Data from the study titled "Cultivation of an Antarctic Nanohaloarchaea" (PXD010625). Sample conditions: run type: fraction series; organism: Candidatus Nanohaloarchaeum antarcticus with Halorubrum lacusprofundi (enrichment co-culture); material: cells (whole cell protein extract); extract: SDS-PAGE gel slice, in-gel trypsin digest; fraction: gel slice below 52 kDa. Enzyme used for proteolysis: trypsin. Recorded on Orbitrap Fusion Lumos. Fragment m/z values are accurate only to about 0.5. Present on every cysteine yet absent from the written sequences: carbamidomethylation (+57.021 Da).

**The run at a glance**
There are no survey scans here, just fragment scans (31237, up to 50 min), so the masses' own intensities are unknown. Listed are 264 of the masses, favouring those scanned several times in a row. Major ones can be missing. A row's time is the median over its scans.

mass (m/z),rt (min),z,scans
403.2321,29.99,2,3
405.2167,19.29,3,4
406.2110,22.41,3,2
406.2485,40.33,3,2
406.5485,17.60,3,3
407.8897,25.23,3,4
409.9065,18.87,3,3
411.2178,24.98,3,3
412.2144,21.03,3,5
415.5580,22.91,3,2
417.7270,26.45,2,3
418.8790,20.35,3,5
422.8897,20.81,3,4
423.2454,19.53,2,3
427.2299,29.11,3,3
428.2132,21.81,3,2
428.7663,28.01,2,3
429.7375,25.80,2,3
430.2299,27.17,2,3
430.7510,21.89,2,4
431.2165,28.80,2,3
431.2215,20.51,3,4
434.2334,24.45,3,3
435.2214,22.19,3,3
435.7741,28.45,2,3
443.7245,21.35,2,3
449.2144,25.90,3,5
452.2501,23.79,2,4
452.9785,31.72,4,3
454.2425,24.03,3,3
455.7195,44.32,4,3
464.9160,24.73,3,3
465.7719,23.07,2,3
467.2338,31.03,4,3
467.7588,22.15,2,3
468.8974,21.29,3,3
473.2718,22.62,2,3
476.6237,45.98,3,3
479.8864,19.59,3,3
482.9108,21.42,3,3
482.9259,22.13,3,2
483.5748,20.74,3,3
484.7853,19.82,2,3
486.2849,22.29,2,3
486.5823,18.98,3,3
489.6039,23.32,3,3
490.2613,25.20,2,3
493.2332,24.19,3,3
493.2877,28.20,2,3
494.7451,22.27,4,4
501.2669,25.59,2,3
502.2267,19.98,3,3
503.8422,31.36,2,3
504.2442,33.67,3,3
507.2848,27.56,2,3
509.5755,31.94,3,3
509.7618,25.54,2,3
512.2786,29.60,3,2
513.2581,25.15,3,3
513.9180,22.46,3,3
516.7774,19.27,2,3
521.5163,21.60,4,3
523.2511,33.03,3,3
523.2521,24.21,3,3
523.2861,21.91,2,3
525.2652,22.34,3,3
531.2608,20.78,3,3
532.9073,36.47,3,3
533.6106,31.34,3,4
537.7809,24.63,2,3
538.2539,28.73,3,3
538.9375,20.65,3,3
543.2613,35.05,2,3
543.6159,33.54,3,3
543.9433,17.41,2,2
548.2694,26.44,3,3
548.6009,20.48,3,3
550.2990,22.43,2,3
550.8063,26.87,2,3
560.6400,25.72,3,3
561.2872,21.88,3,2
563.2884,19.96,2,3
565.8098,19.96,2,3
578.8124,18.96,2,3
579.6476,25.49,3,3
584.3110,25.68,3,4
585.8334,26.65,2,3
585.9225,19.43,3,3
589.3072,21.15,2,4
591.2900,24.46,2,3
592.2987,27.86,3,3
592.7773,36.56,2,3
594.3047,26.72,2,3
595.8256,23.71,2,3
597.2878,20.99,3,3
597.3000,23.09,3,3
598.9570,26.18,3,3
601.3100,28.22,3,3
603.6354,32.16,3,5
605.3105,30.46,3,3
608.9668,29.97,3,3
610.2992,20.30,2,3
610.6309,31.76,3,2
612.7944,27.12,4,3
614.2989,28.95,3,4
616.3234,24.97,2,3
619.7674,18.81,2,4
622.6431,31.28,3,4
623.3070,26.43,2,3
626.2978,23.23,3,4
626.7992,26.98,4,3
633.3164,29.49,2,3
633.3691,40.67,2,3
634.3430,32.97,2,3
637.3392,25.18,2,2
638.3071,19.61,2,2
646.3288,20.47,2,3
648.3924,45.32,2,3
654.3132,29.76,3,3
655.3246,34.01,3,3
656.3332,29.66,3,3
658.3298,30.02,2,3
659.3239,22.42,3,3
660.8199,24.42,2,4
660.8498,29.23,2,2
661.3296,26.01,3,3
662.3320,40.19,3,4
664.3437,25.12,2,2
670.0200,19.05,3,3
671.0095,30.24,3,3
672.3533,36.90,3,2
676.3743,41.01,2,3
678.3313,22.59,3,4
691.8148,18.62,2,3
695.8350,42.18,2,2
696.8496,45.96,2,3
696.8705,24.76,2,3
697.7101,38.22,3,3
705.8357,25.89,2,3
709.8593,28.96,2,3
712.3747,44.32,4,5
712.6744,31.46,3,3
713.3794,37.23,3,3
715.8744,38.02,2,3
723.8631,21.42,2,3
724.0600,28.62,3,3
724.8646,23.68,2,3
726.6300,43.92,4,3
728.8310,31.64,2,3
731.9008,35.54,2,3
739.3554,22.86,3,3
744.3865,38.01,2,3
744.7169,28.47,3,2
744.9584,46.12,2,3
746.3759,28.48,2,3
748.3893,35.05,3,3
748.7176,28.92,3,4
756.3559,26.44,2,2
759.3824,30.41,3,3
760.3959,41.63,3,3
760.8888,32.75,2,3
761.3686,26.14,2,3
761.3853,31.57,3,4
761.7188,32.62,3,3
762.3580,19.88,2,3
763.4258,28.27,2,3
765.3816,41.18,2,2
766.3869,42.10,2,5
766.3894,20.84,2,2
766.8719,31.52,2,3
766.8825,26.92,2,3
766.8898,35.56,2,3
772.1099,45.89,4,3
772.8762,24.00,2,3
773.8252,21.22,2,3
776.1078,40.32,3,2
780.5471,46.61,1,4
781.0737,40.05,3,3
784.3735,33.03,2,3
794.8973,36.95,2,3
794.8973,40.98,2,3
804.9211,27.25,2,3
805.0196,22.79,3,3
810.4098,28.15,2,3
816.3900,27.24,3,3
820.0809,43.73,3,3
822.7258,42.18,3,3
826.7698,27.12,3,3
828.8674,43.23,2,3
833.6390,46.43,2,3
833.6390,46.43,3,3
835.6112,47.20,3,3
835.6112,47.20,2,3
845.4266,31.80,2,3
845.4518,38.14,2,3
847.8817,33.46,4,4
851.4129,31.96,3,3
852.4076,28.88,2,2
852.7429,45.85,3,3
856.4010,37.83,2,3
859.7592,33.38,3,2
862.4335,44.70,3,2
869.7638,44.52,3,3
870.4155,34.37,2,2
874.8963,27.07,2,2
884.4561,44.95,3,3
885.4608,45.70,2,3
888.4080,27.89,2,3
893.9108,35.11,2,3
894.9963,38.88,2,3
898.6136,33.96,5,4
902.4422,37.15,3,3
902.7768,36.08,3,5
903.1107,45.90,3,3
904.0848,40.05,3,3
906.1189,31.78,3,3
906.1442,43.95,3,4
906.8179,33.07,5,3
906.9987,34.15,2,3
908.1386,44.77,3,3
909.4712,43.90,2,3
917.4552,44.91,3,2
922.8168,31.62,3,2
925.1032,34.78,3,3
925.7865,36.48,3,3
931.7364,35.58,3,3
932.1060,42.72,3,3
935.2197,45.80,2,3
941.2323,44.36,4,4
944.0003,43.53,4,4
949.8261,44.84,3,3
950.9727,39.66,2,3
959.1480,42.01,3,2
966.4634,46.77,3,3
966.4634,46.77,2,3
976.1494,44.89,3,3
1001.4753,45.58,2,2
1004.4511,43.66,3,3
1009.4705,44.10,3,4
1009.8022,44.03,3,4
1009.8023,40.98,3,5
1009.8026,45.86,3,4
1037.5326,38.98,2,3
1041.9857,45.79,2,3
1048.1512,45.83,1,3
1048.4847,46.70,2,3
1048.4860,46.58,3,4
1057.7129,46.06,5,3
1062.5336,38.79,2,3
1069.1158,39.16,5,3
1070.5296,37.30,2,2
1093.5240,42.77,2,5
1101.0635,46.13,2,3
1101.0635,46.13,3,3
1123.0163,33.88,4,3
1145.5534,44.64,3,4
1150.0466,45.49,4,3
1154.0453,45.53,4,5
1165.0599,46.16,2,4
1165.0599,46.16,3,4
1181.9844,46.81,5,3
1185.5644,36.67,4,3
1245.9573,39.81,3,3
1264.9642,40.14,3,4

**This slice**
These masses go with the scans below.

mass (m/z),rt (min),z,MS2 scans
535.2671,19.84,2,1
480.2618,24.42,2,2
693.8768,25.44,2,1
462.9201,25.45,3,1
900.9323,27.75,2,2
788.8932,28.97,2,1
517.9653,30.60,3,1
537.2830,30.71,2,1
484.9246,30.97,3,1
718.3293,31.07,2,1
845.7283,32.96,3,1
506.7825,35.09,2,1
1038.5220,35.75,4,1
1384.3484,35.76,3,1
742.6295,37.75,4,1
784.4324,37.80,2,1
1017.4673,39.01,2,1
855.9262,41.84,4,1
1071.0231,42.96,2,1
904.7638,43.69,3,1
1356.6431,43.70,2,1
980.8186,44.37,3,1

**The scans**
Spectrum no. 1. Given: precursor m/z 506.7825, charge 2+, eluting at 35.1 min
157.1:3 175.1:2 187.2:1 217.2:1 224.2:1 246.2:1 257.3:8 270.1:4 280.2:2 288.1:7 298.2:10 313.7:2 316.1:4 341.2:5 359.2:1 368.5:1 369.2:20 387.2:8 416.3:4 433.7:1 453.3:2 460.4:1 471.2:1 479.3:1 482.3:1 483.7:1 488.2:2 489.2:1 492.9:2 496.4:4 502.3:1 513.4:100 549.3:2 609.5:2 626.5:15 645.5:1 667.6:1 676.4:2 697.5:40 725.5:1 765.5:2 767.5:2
Marked peaks: 157.1 = y1-H2O, 257.3 = y5²⁺, 288.1 = a2, 298.2 = b2-H2O, 313.7 = y6²⁺, 316.1 = b2, 341.2 = y3-H2O, 369.2 = b3-H2O, 387.2 = b3, 416.3 = y4, 496.4 = y5-NH3, 513.4 = y5, 609.5 = y6-NH3, 626.5 = y6, 697.5 = y7, 767.5 = b7
Candidate peptides:
#1 EWALPGIAR 99%

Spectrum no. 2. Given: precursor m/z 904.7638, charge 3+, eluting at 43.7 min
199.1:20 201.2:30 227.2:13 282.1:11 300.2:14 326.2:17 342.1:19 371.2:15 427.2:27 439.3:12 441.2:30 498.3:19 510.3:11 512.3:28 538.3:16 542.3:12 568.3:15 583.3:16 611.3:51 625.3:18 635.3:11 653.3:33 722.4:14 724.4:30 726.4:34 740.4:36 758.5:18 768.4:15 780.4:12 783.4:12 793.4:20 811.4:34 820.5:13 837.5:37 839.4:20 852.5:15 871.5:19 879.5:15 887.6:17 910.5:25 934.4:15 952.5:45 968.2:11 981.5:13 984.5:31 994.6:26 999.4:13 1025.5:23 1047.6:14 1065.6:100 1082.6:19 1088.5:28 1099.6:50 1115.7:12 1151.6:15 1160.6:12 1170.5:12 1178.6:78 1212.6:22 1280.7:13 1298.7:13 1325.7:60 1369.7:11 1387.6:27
Marked peaks: 227.2 = b2, 342.1 = b3, 439.3 = b4, 568.3 = b5, 780.4 = b7, 852.5 = b16-H2O²⁺, 879.5 = b8, 994.6 = b9, 1047.6 = b10-H2O, 1065.6 = b10, 1088.5 = y11, 1160.6 = b11-H2O, 1178.6 = b11, 1325.7 = b12, 1369.7 = y14-H2O, 1387.6 = y14
Candidate peptides:
#1 LIDPEPDVDALFPTTPLDDAVDGSEA 90%

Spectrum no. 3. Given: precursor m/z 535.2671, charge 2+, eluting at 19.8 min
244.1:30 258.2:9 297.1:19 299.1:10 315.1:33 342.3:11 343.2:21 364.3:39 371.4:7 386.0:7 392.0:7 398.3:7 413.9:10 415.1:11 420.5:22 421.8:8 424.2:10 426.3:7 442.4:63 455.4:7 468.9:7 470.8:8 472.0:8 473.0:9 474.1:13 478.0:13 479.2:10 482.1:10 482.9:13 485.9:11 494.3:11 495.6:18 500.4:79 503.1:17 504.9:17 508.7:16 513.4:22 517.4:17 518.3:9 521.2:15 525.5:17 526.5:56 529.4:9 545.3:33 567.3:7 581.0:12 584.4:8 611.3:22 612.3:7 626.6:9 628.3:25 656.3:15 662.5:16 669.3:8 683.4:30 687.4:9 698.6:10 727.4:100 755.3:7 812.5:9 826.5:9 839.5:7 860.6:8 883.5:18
Marked peaks: nothing assigned
Candidate peptides: no reliable match

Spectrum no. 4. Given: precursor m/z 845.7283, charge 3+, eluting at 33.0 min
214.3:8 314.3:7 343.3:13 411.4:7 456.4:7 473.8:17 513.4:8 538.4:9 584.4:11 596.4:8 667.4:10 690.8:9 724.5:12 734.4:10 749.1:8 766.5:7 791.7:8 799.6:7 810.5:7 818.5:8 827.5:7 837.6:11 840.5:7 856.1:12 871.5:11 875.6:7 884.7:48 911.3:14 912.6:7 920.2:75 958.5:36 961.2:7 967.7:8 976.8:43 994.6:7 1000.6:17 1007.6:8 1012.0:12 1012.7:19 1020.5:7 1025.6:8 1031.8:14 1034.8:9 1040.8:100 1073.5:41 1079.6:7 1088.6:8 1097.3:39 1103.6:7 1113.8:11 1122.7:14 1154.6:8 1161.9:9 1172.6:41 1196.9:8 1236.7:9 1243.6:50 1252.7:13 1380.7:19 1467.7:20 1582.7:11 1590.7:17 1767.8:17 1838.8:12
Marked peaks: 214.3 = b3, 343.3 = b4, 456.4 = b5, 513.4 = b6, 538.4 = y4, 584.4 = b7, 667.4 = y5, 690.8 = y12²⁺, 724.5 = y6, 734.4 = y13²⁺, 791.7 = y14²⁺, 818.5 = y15-H2O²⁺, 827.5 = y15²⁺, 856.1 = y16²⁺, 871.5 = y7, 875.6 = y17-H2O²⁺, 884.7 = y17²⁺, 920.2 = y18²⁺, 958.5 = y8, 976.8 = y19²⁺, 1012.0 = y20²⁺, 1040.8 = y21²⁺, 1073.5 = y9, 1097.3 = y22²⁺, 1154.6 = y10-H2O, 1161.9 = y23²⁺, 1172.6 = y10, 1243.6 = y11, 1380.7 = y12, 1467.7 = y13, 1582.7 = y14, 1767.8 = y17, 1838.8 = y18
Candidate peptides:
#1 AAAELGAIAGGADSHAVDSFGEYAER 99%

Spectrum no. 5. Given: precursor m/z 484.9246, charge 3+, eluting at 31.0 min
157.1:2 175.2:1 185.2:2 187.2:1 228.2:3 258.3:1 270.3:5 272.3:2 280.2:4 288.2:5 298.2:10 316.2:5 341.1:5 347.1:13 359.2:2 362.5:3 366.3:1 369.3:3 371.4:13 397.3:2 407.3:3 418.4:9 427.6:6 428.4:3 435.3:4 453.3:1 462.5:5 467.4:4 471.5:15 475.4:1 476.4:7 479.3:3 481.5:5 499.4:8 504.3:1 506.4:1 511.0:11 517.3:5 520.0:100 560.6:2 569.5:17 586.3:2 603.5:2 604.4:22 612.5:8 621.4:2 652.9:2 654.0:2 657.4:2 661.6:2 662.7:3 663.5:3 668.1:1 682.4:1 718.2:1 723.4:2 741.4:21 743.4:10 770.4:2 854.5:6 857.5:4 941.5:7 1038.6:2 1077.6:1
Marked peaks: 157.1 = y1-H2O, 288.2 = a2, 298.2 = b2-H2O, 316.2 = b2, 347.1 = y10³⁺, 371.4 = y7²⁺, 418.4 = y4, 471.5 = y9²⁺, 499.4 = y5-H2O, 511.0 = y10-H2O²⁺, 517.3 = y5, 520.0 = y10²⁺, 569.5 = y11²⁺, 586.3 = y6-H2O, 604.4 = y6, 741.4 = y7, 854.5 = y8, 941.5 = y9, 1038.6 = y10
Candidate peptides:
#1 EWVPSLHSVGSVR 99%

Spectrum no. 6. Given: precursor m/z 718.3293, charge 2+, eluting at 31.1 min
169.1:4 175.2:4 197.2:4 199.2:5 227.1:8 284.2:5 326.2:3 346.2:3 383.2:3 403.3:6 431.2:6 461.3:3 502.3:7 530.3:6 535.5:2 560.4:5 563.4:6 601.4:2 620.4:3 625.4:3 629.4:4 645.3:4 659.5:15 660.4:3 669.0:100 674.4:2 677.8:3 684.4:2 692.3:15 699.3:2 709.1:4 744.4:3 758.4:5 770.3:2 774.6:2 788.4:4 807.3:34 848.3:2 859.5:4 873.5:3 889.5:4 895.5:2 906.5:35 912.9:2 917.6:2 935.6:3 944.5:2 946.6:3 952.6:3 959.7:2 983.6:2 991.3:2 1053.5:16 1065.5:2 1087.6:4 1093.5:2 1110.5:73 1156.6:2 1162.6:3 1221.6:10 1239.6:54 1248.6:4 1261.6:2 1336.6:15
Marked peaks: 169.1 = a2, 175.2 = y1, 197.2 = b2, 326.2 = b3, 383.2 = b4, 403.3 = y3, 502.3 = a5, 530.3 = b5, 563.4 = y4, 601.4 = a6, 620.4 = y10²⁺, 629.4 = b6, 669.0 = y11²⁺, 674.4 = y5-H2O, 692.3 = y5, 744.4 = b7, 807.3 = y6, 873.5 = b8, 889.5 = y7-NH3, 906.5 = y7, 1053.5 = y8, 1093.5 = y9-NH3, 1110.5 = y9, 1221.6 = y10-H2O, 1239.6 = y10, 1261.6 = b11, 1336.6 = y11
Candidate peptides:
#1 VPEGFVDECLDR 95%

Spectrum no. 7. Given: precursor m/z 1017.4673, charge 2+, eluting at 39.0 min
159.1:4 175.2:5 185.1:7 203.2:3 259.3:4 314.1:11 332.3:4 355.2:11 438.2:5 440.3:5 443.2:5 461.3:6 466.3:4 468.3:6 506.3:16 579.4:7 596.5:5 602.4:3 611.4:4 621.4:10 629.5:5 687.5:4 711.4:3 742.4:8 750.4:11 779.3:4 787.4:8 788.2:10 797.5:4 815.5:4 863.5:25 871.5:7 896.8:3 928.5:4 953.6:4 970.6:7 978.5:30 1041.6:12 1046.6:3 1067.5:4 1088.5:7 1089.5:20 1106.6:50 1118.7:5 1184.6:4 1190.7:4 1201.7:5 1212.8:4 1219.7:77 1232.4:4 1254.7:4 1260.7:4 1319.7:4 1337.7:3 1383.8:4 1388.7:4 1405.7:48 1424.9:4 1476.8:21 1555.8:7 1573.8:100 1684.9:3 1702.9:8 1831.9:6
Marked peaks: 159.1 = imm W, 185.1 = b2-H2O, 203.2 = b2, 314.1 = b3-H2O, 332.3 = b3, 443.2 = b4-H2O, 461.3 = b4, 506.3 = y4, 611.4 = b6-H2O, 621.4 = y5, 629.5 = b6, 750.4 = y6, 787.4 = a7 or y13²⁺, 797.5 = b7-H2O, 815.5 = b7, 863.5 = y7, 928.5 = b8, 978.5 = y8, 1088.5 = y9-H2O, 1089.5 = y9-NH3, 1106.6 = y9, 1201.7 = y10-H2O, 1219.7 = y10, 1388.7 = y11-NH3, 1405.7 = y11, 1476.8 = y12, 1555.8 = y13-H2O, 1573.8 = y13, 1684.9 = y14-H2O
Candidate peptides:
#1 TTEEPAWLQDLEDTTER 99%

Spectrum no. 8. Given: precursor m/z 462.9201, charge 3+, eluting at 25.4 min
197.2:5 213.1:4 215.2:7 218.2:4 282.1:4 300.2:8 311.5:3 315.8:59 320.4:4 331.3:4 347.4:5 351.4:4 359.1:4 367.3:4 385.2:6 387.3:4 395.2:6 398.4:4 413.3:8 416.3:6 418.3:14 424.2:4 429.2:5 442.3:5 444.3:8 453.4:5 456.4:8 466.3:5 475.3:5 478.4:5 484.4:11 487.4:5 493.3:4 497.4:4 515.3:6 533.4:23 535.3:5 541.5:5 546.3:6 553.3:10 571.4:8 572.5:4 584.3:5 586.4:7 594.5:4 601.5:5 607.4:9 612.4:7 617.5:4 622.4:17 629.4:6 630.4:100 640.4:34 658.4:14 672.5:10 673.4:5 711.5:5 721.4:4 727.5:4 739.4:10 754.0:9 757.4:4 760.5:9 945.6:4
Marked peaks: 215.2 = a2, 218.2 = y2, 315.8 = y6²⁺, 331.3 = y3, 418.3 = y4, 442.3 = b4, 515.3 = y5-H2O, 533.4 = y5, 553.3 = b5-H2O, 571.4 = b5, 572.5 = b5 iso1, 629.4 = y12²⁺, 630.4 = y6, 640.4 = b6-H2O, 658.4 = b6, 711.5 = y7-H2O, 739.4 = b7-H2O, 757.4 = b7, 945.6 = y9
Candidate peptides:
#1 ELAKESVPDSIAK 99%

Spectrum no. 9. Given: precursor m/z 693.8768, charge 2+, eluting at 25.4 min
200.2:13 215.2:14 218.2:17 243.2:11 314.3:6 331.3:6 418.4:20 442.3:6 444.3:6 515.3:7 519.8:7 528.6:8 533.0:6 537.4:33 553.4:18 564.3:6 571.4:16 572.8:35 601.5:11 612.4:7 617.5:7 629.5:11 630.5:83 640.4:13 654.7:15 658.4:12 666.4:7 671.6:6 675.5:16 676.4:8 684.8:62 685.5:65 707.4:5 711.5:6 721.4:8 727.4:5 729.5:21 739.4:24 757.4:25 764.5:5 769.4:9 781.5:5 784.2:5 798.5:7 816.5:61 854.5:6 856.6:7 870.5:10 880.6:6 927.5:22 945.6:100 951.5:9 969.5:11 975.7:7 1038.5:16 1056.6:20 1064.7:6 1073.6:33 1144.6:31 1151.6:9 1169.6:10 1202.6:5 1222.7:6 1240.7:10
The same neutral mass as scan 8, in a different charge state and at about the same time. Recurring here: that scan's b6, b7, y2, y3, y4, y6, y9 and y12²⁺.
Marked peaks: 200.2 = y2-H2O, 215.2 = a2, 218.2 = y2, 243.2 = b2, 331.3 = y3, 418.4 = y4, 442.3 = b4, 515.3 = y5-H2O, 537.4 = y10²⁺, 553.4 = b5-H2O, 571.4 = b5, 572.8 = y11²⁺, 612.4 = y6-H2O, 629.5 = y12²⁺, 630.5 = y6, 640.4 = b6-H2O, 658.4 = b6, 684.8 = parent-H2O²⁺, 711.5 = y7-H2O, 729.5 = y7, 739.4 = b7-H2O, 757.4 = b7, 798.5 = y8-H2O, 816.5 = y8, 854.5 = b8, 927.5 = y9-H2O, 945.6 = y9, 951.5 = b9-H2O, 969.5 = b9, 1038.5 = b10-H2O, 1056.6 = b10, 1073.6 = y10, 1144.6 = y11, 1151.6 = b11-H2O, 1169.6 = b11, 1222.7 = b12-H2O, 1240.7 = b12
Candidate peptides:
#1 ELAKESVPDSIAK 99%

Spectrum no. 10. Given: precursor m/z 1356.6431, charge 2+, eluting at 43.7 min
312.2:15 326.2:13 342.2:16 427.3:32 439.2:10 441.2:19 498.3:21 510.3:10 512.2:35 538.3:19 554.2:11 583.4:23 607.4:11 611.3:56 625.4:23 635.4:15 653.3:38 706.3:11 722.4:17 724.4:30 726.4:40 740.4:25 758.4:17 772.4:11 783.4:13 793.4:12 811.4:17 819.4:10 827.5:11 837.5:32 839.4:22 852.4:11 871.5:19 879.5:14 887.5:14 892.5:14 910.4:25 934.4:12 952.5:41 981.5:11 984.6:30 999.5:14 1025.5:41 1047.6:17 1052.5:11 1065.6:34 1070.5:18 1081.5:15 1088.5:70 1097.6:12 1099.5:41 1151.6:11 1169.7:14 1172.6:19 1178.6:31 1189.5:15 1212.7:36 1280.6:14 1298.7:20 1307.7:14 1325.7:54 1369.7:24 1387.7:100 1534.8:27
The same neutral mass as scan 2, at another charge and at about the same time. The peaks in common include scan 2's b3, b4, b8, b10, b11, b12, y11 and y14.
Marked peaks: 342.2 = b3, 439.2 = b4, 879.5 = b8, 1047.6 = b10-H2O, 1065.6 = b10, 1070.5 = y11-H2O, 1088.5 = y11, 1178.6 = b11, 1189.5 = y12, 1307.7 = b12-H2O, 1325.7 = b12, 1387.7 = y14, 1534.8 = y15
Candidate peptides:
#1 LIDPEPDVDALFPTTPLDDAVDGSEA 90%

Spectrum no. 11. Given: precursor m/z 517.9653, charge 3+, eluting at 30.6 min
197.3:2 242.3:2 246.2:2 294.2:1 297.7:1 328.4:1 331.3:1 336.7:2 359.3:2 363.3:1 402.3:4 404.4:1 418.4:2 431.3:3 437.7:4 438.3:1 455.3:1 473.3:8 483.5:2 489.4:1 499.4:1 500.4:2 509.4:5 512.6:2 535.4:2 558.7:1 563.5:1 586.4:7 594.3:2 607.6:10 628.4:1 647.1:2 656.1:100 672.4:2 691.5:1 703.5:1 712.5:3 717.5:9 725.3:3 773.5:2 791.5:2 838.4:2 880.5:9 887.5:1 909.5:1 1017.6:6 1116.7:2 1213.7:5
Marked peaks: 336.7 = b6²⁺, 359.3 = y7²⁺, 402.3 = y4, 437.7 = y12³⁺, 473.3 = y5, 509.4 = y9²⁺, 586.4 = y6, 607.6 = y11²⁺, 656.1 = y12²⁺, 712.5 = y13²⁺, 717.5 = y7, 880.5 = y8, 1017.6 = y9, 1116.7 = y10, 1213.7 = y11
Candidate peptides:
#1 KLPPVHYMIAAVGR 99%

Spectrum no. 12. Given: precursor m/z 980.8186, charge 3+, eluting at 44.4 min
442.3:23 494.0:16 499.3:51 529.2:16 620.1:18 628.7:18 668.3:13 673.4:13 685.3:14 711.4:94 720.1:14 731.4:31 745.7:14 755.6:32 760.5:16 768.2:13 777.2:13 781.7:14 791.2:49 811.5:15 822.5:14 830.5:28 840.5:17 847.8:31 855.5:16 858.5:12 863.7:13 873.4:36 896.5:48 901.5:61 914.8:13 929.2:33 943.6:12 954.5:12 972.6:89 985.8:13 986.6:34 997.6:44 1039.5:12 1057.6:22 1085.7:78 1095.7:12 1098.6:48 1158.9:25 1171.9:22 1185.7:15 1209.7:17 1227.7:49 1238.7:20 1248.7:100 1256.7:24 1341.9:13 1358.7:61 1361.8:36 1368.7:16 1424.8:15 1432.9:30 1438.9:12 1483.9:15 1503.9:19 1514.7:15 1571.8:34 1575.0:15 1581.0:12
Marked peaks: 442.3 = y4, 494.0 = b9²⁺, 499.3 = y5, 711.4 = y7, 760.5 = b7, 822.5 = y8-NH3, 855.5 = b8-H2O, 873.4 = b8, 896.5 = y9, 972.6 = b19²⁺, 986.6 = b9, 997.6 = y10, 1039.5 = b10-H2O, 1057.6 = b10, 1098.6 = y11, 1185.7 = b11, 1209.7 = y12-H2O, 1227.7 = y12, 1238.7 = b12-H2O, 1256.7 = b12, 1358.7 = y13, 1483.9 = b15, 1514.7 = y15, 1571.8 = y16
Candidate peptides:
#1 QGQPSFDLIAQALGGVMETTGQPDGPPTK 99%

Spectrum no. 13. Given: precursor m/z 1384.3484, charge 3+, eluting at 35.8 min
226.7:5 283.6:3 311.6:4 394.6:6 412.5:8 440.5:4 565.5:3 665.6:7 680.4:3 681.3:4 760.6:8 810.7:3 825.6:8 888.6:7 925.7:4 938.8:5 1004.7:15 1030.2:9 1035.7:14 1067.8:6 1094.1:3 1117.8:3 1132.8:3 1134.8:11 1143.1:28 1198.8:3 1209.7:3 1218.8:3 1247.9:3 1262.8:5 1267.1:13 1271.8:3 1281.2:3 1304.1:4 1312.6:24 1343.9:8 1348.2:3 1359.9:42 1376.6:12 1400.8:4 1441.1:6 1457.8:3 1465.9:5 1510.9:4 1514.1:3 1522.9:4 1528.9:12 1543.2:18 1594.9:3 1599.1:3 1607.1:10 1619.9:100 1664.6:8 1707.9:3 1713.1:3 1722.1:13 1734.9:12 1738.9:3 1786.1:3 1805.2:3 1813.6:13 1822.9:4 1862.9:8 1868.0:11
Marked peaks: 680.4 = y13²⁺, 760.6 = y8, 810.7 = y15²⁺, 825.6 = b7, 888.6 = y9, 938.8 = b8, 1030.2 = y19²⁺, 1035.7 = y10, 1067.8 = b9, 1117.8 = y11-NH3, 1134.8 = y11, 1143.1 = y21²⁺, 1262.8 = y12, 1267.1 = b23²⁺, 1271.8 = b11, 1312.6 = y24²⁺, 1359.9 = y13, 1376.6 = y26²⁺, 1400.8 = b12, 1441.1 = y27²⁺, 1457.8 = b13, 1510.9 = b14-H2O, 1522.9 = y14, 1528.9 = b14, 1543.2 = y29²⁺, 1619.9 = y15, 1734.9 = y16, 1738.9 = b16, 1805.2 = y34-H2O²⁺, 1862.9 = y17, 1868.0 = b17
Candidate peptides:
#1 FYTIGKDIEGFEGAPLEPKPVQDPYPQVFQGGNSQAAR 99%

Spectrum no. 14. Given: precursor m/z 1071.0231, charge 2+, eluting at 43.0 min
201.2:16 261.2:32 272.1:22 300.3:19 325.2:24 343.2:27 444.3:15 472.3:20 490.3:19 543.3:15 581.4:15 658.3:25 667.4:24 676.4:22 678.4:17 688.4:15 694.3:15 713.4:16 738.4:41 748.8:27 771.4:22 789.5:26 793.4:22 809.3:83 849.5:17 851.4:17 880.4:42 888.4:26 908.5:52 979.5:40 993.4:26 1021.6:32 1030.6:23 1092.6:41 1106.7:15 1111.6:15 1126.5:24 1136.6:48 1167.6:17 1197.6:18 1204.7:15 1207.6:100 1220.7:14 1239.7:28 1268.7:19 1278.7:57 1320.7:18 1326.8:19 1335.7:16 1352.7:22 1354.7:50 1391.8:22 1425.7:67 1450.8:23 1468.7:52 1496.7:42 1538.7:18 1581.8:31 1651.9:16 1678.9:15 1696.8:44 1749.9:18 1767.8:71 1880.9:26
Marked peaks: nothing assigned
Candidate peptides: unidentified

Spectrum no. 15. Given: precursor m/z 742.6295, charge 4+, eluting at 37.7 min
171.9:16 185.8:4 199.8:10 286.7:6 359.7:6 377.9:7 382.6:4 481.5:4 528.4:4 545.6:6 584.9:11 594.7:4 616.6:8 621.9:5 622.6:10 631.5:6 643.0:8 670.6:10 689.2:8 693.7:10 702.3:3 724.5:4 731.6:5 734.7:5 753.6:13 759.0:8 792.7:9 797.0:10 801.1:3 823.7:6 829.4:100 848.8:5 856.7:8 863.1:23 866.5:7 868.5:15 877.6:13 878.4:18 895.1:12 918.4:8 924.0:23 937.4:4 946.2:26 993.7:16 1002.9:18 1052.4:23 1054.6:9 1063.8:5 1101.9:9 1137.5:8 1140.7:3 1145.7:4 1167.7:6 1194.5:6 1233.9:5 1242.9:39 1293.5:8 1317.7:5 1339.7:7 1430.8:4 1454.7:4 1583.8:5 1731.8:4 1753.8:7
Marked peaks: 545.6 = y5, 616.6 = y6, 670.6 = y12²⁺, 753.6 = y7, 792.7 = y14²⁺, 856.7 = y24-H2O³⁺, 868.5 = y8, 877.6 = y16²⁺, 895.1 = y25³⁺, 924.0 = y26³⁺, 946.2 = y17²⁺, 993.7 = y18-H2O²⁺, 1002.9 = y18²⁺, 1052.4 = y19²⁺, 1054.6 = y9, 1101.9 = y20²⁺, 1137.5 = y21²⁺, 1167.7 = y10, 1194.5 = y22²⁺, 1233.9 = y23-H2O²⁺, 1242.9 = y23²⁺, 1293.5 = y24²⁺, 1339.7 = y12, 1454.7 = y13, 1583.8 = y14, 1753.8 = y16
Candidate peptides:
#1 VVSPTPNAVVLHGIEDGDLWDHAADLAR 99%

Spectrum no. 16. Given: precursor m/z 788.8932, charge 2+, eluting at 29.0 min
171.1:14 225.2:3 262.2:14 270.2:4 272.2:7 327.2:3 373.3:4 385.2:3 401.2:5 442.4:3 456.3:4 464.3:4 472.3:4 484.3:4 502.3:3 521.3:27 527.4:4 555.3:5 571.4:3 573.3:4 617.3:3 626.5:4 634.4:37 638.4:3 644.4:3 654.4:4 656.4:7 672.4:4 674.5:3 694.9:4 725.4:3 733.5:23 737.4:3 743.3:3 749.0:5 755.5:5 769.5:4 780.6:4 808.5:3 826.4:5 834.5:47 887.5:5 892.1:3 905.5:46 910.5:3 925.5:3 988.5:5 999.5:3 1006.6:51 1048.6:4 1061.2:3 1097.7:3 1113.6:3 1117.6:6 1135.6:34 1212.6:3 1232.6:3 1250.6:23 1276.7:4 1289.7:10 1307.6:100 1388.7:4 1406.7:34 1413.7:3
Marked peaks: 171.1 = b2, 262.2 = y2, 270.2 = b3, 327.2 = b4, 442.4 = b5, 464.3 = y4, 521.3 = y5, 571.4 = b6, 634.4 = y6, 644.4 = a7, 672.4 = b7, 725.4 = b8-H2O, 733.5 = y7, 743.3 = b8, 826.4 = b9-H2O, 834.5 = y8, 887.5 = y9-H2O, 905.5 = y9, 925.5 = b10-H2O, 988.5 = y10-H2O, 1006.6 = y10, 1113.6 = b12, 1117.6 = y11-H2O, 1135.6 = y11, 1232.6 = y12-H2O, 1250.6 = y12, 1289.7 = y13-H2O, 1307.6 = y13, 1388.7 = y14-H2O, 1406.7 = y14
Candidate peptides:
#1 AVVGDETATVLGSDSR 99%

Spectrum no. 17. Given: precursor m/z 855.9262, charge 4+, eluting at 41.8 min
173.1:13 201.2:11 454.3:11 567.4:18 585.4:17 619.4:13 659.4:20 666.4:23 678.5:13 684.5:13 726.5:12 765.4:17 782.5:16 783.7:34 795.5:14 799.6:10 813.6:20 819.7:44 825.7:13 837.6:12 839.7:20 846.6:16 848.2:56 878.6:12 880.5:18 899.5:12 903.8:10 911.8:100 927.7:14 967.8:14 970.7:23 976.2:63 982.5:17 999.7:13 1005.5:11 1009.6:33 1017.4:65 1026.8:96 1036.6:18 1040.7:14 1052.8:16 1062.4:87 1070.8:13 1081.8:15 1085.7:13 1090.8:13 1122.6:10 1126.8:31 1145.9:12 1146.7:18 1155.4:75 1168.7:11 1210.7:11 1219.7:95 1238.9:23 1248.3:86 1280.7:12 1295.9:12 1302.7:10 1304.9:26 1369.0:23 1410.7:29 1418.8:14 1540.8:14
Marked peaks: 173.1 = a2, 201.2 = b2, 454.3 = b5-H2O, 567.4 = b6-H2O, 585.4 = b6, 619.4 = y5, 666.4 = b7-H2O, 684.5 = b7, 765.4 = y6-NH3, 782.5 = y6, 795.5 = b8-H2O, 813.6 = b8, 819.7 = y14²⁺, 848.2 = b17-H2O²⁺, 911.8 = y16²⁺ or y7, 976.2 = y17²⁺, 982.5 = y8, 1026.8 = y18²⁺, 1062.4 = y19²⁺, 1126.8 = y20²⁺, 1155.4 = y21²⁺, 1219.7 = y22²⁺, 1248.3 = y23²⁺, 1280.7 = b13-H2O, 1295.9 = y24-H2O²⁺ or y11-H2O, 1304.9 = y24²⁺, 1410.7 = y12, 1418.8 = y26²⁺
Candidate peptides:
#1 TVAEALVELGEGEATELAARPTTEAEYMELAR 99%

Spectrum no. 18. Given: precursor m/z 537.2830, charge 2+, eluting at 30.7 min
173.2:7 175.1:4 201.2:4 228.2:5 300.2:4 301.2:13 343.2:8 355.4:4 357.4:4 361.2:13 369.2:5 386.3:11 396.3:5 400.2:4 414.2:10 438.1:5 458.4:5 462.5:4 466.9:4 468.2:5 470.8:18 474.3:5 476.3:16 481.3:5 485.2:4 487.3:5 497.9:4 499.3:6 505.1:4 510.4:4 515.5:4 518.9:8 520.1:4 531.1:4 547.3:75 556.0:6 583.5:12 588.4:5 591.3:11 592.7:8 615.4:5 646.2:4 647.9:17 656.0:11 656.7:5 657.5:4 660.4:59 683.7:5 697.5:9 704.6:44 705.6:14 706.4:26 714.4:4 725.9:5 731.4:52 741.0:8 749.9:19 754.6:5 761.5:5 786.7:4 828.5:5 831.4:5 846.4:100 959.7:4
Marked peaks: 175.1 = y1, 228.2 = b3, 343.2 = b4, 361.2 = y3, 386.3 = a5, 396.3 = b5-H2O, 414.2 = b5, 458.4 = y4-H2O, 476.3 = y4, 499.3 = a6, 547.3 = y5, 660.4 = y6, 714.4 = y7-NH3, 731.4 = y7, 828.5 = y8-H2O, 846.4 = y8, 959.7 = y9
Candidate peptides:
#1 GGIDALADSVR 99%

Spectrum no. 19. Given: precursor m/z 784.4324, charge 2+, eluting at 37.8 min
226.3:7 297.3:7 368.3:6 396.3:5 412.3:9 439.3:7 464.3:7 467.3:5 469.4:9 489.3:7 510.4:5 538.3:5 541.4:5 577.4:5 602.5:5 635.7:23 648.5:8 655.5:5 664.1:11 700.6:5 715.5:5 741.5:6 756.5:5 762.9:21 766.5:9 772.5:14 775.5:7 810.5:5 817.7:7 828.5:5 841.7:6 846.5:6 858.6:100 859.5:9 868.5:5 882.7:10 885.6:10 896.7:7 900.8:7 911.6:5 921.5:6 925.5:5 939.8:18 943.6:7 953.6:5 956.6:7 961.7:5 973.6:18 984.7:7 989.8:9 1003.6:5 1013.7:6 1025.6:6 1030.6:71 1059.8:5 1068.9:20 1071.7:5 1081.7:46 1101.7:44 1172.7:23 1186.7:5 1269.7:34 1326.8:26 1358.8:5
Marked peaks: 368.3 = a5, 396.3 = b5, 439.3 = a6, 464.3 = y4, 467.3 = b6, 510.4 = a7, 538.3 = b7, 635.7 = y13²⁺, 648.5 = y6, 664.1 = y14²⁺, 775.5 = parent-H2O²⁺, 841.7 = y8-NH3, 858.6 = y8, 859.5 = y8 iso1, 956.6 = y9-NH3, 973.6 = y9, 1030.6 = y10, 1101.7 = y11, 1172.7 = y12, 1269.7 = y13, 1326.8 = y14
Candidate peptides:
#1 AAVGPAAGDPIALAFAR 99%

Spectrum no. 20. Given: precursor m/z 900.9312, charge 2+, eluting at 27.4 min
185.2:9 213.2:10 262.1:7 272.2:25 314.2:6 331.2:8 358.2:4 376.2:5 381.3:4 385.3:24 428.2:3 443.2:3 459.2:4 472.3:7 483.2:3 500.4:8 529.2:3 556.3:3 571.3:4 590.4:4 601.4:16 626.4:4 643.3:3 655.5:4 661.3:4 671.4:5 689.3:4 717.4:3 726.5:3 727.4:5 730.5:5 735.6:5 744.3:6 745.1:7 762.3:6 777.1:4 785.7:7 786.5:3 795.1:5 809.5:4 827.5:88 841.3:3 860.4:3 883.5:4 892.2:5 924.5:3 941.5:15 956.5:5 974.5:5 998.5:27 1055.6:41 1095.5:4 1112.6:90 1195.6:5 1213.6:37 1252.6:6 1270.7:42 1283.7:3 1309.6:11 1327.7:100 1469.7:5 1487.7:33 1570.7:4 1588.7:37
Marked peaks: 185.2 = a2, 213.2 = b2, 272.2 = y2, 314.2 = b3, 385.3 = y3, 483.2 = y4-NH3, 500.4 = y4, 571.3 = b6-NH3, 601.4 = y5, 661.3 = a7, 671.4 = b7-H2O, 689.3 = b7, 730.5 = y6, 744.3 = y15²⁺, 795.1 = y16²⁺, 809.5 = y7-H2O, 827.5 = y7, 860.4 = b10, 924.5 = y8-NH3, 941.5 = y8, 956.5 = b11-H2O, 974.5 = b11, 998.5 = y9, 1055.6 = y10, 1095.5 = y11-NH3, 1112.6 = y11, 1195.6 = y12-H2O, 1213.6 = y12, 1252.6 = y13-H2O, 1270.7 = y13, 1283.7 = b14-H2O, 1309.6 = y14-H2O, 1327.7 = y14, 1469.7 = y15-H2O, 1487.7 = y15, 1570.7 = y16-H2O, 1588.7 = y16
Candidate peptides:
#1 LVTCGGTGGGNPETDIPR 99%

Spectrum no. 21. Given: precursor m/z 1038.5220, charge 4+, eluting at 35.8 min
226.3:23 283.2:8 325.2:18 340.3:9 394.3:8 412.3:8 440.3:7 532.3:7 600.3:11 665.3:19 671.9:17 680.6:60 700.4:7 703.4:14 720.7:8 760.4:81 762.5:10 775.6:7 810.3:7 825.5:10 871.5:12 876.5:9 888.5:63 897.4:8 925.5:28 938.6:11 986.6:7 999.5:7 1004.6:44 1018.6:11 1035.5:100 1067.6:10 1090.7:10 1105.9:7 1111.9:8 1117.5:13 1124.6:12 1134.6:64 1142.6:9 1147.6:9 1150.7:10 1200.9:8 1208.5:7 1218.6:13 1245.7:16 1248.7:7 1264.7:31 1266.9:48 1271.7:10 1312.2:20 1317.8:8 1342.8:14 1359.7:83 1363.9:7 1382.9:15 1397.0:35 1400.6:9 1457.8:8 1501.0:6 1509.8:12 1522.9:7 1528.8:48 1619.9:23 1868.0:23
The same neutral mass as scan 13, at another charge and at about the same time. Shared peaks include that scan's y10, y11, y13, y13²⁺, y14, y15, y21²⁺ and y24²⁺.
Marked peaks: 283.2 = a2, 394.3 = b3-H2O, 412.3 = b3, 532.3 = y5, 680.6 = y13²⁺, 703.4 = y7, 760.4 = y8, 825.5 = b7, 871.5 = y9-NH3, 888.5 = y9, 938.6 = b8, 1018.6 = y10-NH3, 1035.5 = y10, 1067.6 = b9, 1117.5 = y11-NH3, 1124.6 = b10, 1134.6 = y11, 1142.6 = y21²⁺, 1150.7 = b31³⁺, 1245.7 = y12-NH3, 1266.9 = b23²⁺, 1271.7 = b11, 1312.2 = y24²⁺, 1342.8 = y13-NH3, 1359.7 = y13, 1397.0 = b25²⁺, 1400.6 = b12, 1457.8 = b13, 1522.9 = y14, 1528.8 = b14, 1619.9 = y15, 1868.0 = b17
Candidate peptides:
#1 FYTIGKDIEGFEGAPLEPKPVQDPYPQVFQGGNSQAAR 99%

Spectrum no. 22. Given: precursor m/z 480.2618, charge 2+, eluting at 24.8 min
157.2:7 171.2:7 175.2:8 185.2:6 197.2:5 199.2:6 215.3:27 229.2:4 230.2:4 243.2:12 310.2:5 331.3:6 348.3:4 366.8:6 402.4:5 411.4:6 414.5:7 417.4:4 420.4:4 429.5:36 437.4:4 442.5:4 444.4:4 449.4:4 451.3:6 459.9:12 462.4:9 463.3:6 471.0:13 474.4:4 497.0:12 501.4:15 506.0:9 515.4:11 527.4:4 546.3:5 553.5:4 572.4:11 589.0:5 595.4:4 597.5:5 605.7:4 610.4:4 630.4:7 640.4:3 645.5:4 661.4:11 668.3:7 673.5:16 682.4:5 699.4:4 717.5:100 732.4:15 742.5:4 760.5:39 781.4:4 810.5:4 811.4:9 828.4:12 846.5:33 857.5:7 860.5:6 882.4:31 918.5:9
Marked peaks: 157.2 = y1-H2O, 175.2 = y1, 215.3 = a2, 243.2 = b2, 501.4 = y4, 630.4 = y5, 668.3 = b6-H2O, 699.4 = y6-H2O, 717.5 = y6, 828.4 = y7-H2O, 846.5 = y7
Candidate peptides:
#1 LESENIVR 90%

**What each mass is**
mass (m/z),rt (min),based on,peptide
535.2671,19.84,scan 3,not assigned
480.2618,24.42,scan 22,LESENIVR
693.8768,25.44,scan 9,ELAKESVPDSIAK
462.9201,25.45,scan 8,ELAKESVPDSIAK
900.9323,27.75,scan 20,LVTCGGTGGGNPETDIPR
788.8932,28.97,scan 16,AVVGDETATVLGSDSR
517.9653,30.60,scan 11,KLPPVHYMIAAVGR
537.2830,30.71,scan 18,GGIDALADSVR
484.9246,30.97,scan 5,EWVPSLHSVGSVR
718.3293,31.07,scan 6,VPEGFVDECLDR
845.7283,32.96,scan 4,AAAELGAIAGGADSHAVDSFGEYAER
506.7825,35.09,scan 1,EWALPGIAR
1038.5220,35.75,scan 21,FYTIGKDIEGFEGAPLEPKPVQDPYPQVFQGGNSQAAR
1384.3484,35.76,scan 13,FYTIGKDIEGFEGAPLEPKPVQDPYPQVFQGGNSQAAR
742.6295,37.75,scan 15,VVSPTPNAVVLHGIEDGDLWDHAADLAR
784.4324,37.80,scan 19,AAVGPAAGDPIALAFAR
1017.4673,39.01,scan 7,TTEEPAWLQDLEDTTER
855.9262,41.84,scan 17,TVAEALVELGEGEATELAARPTTEAEYMELAR
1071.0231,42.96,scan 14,not assigned
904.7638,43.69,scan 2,LIDPEPDVDALFPTTPLDDAVDGSEA
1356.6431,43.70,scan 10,LIDPEPDVDALFPTTPLDDAVDGSEA
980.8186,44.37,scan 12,QGQPSFDLIAQALGGVMETTGQPDGPPTK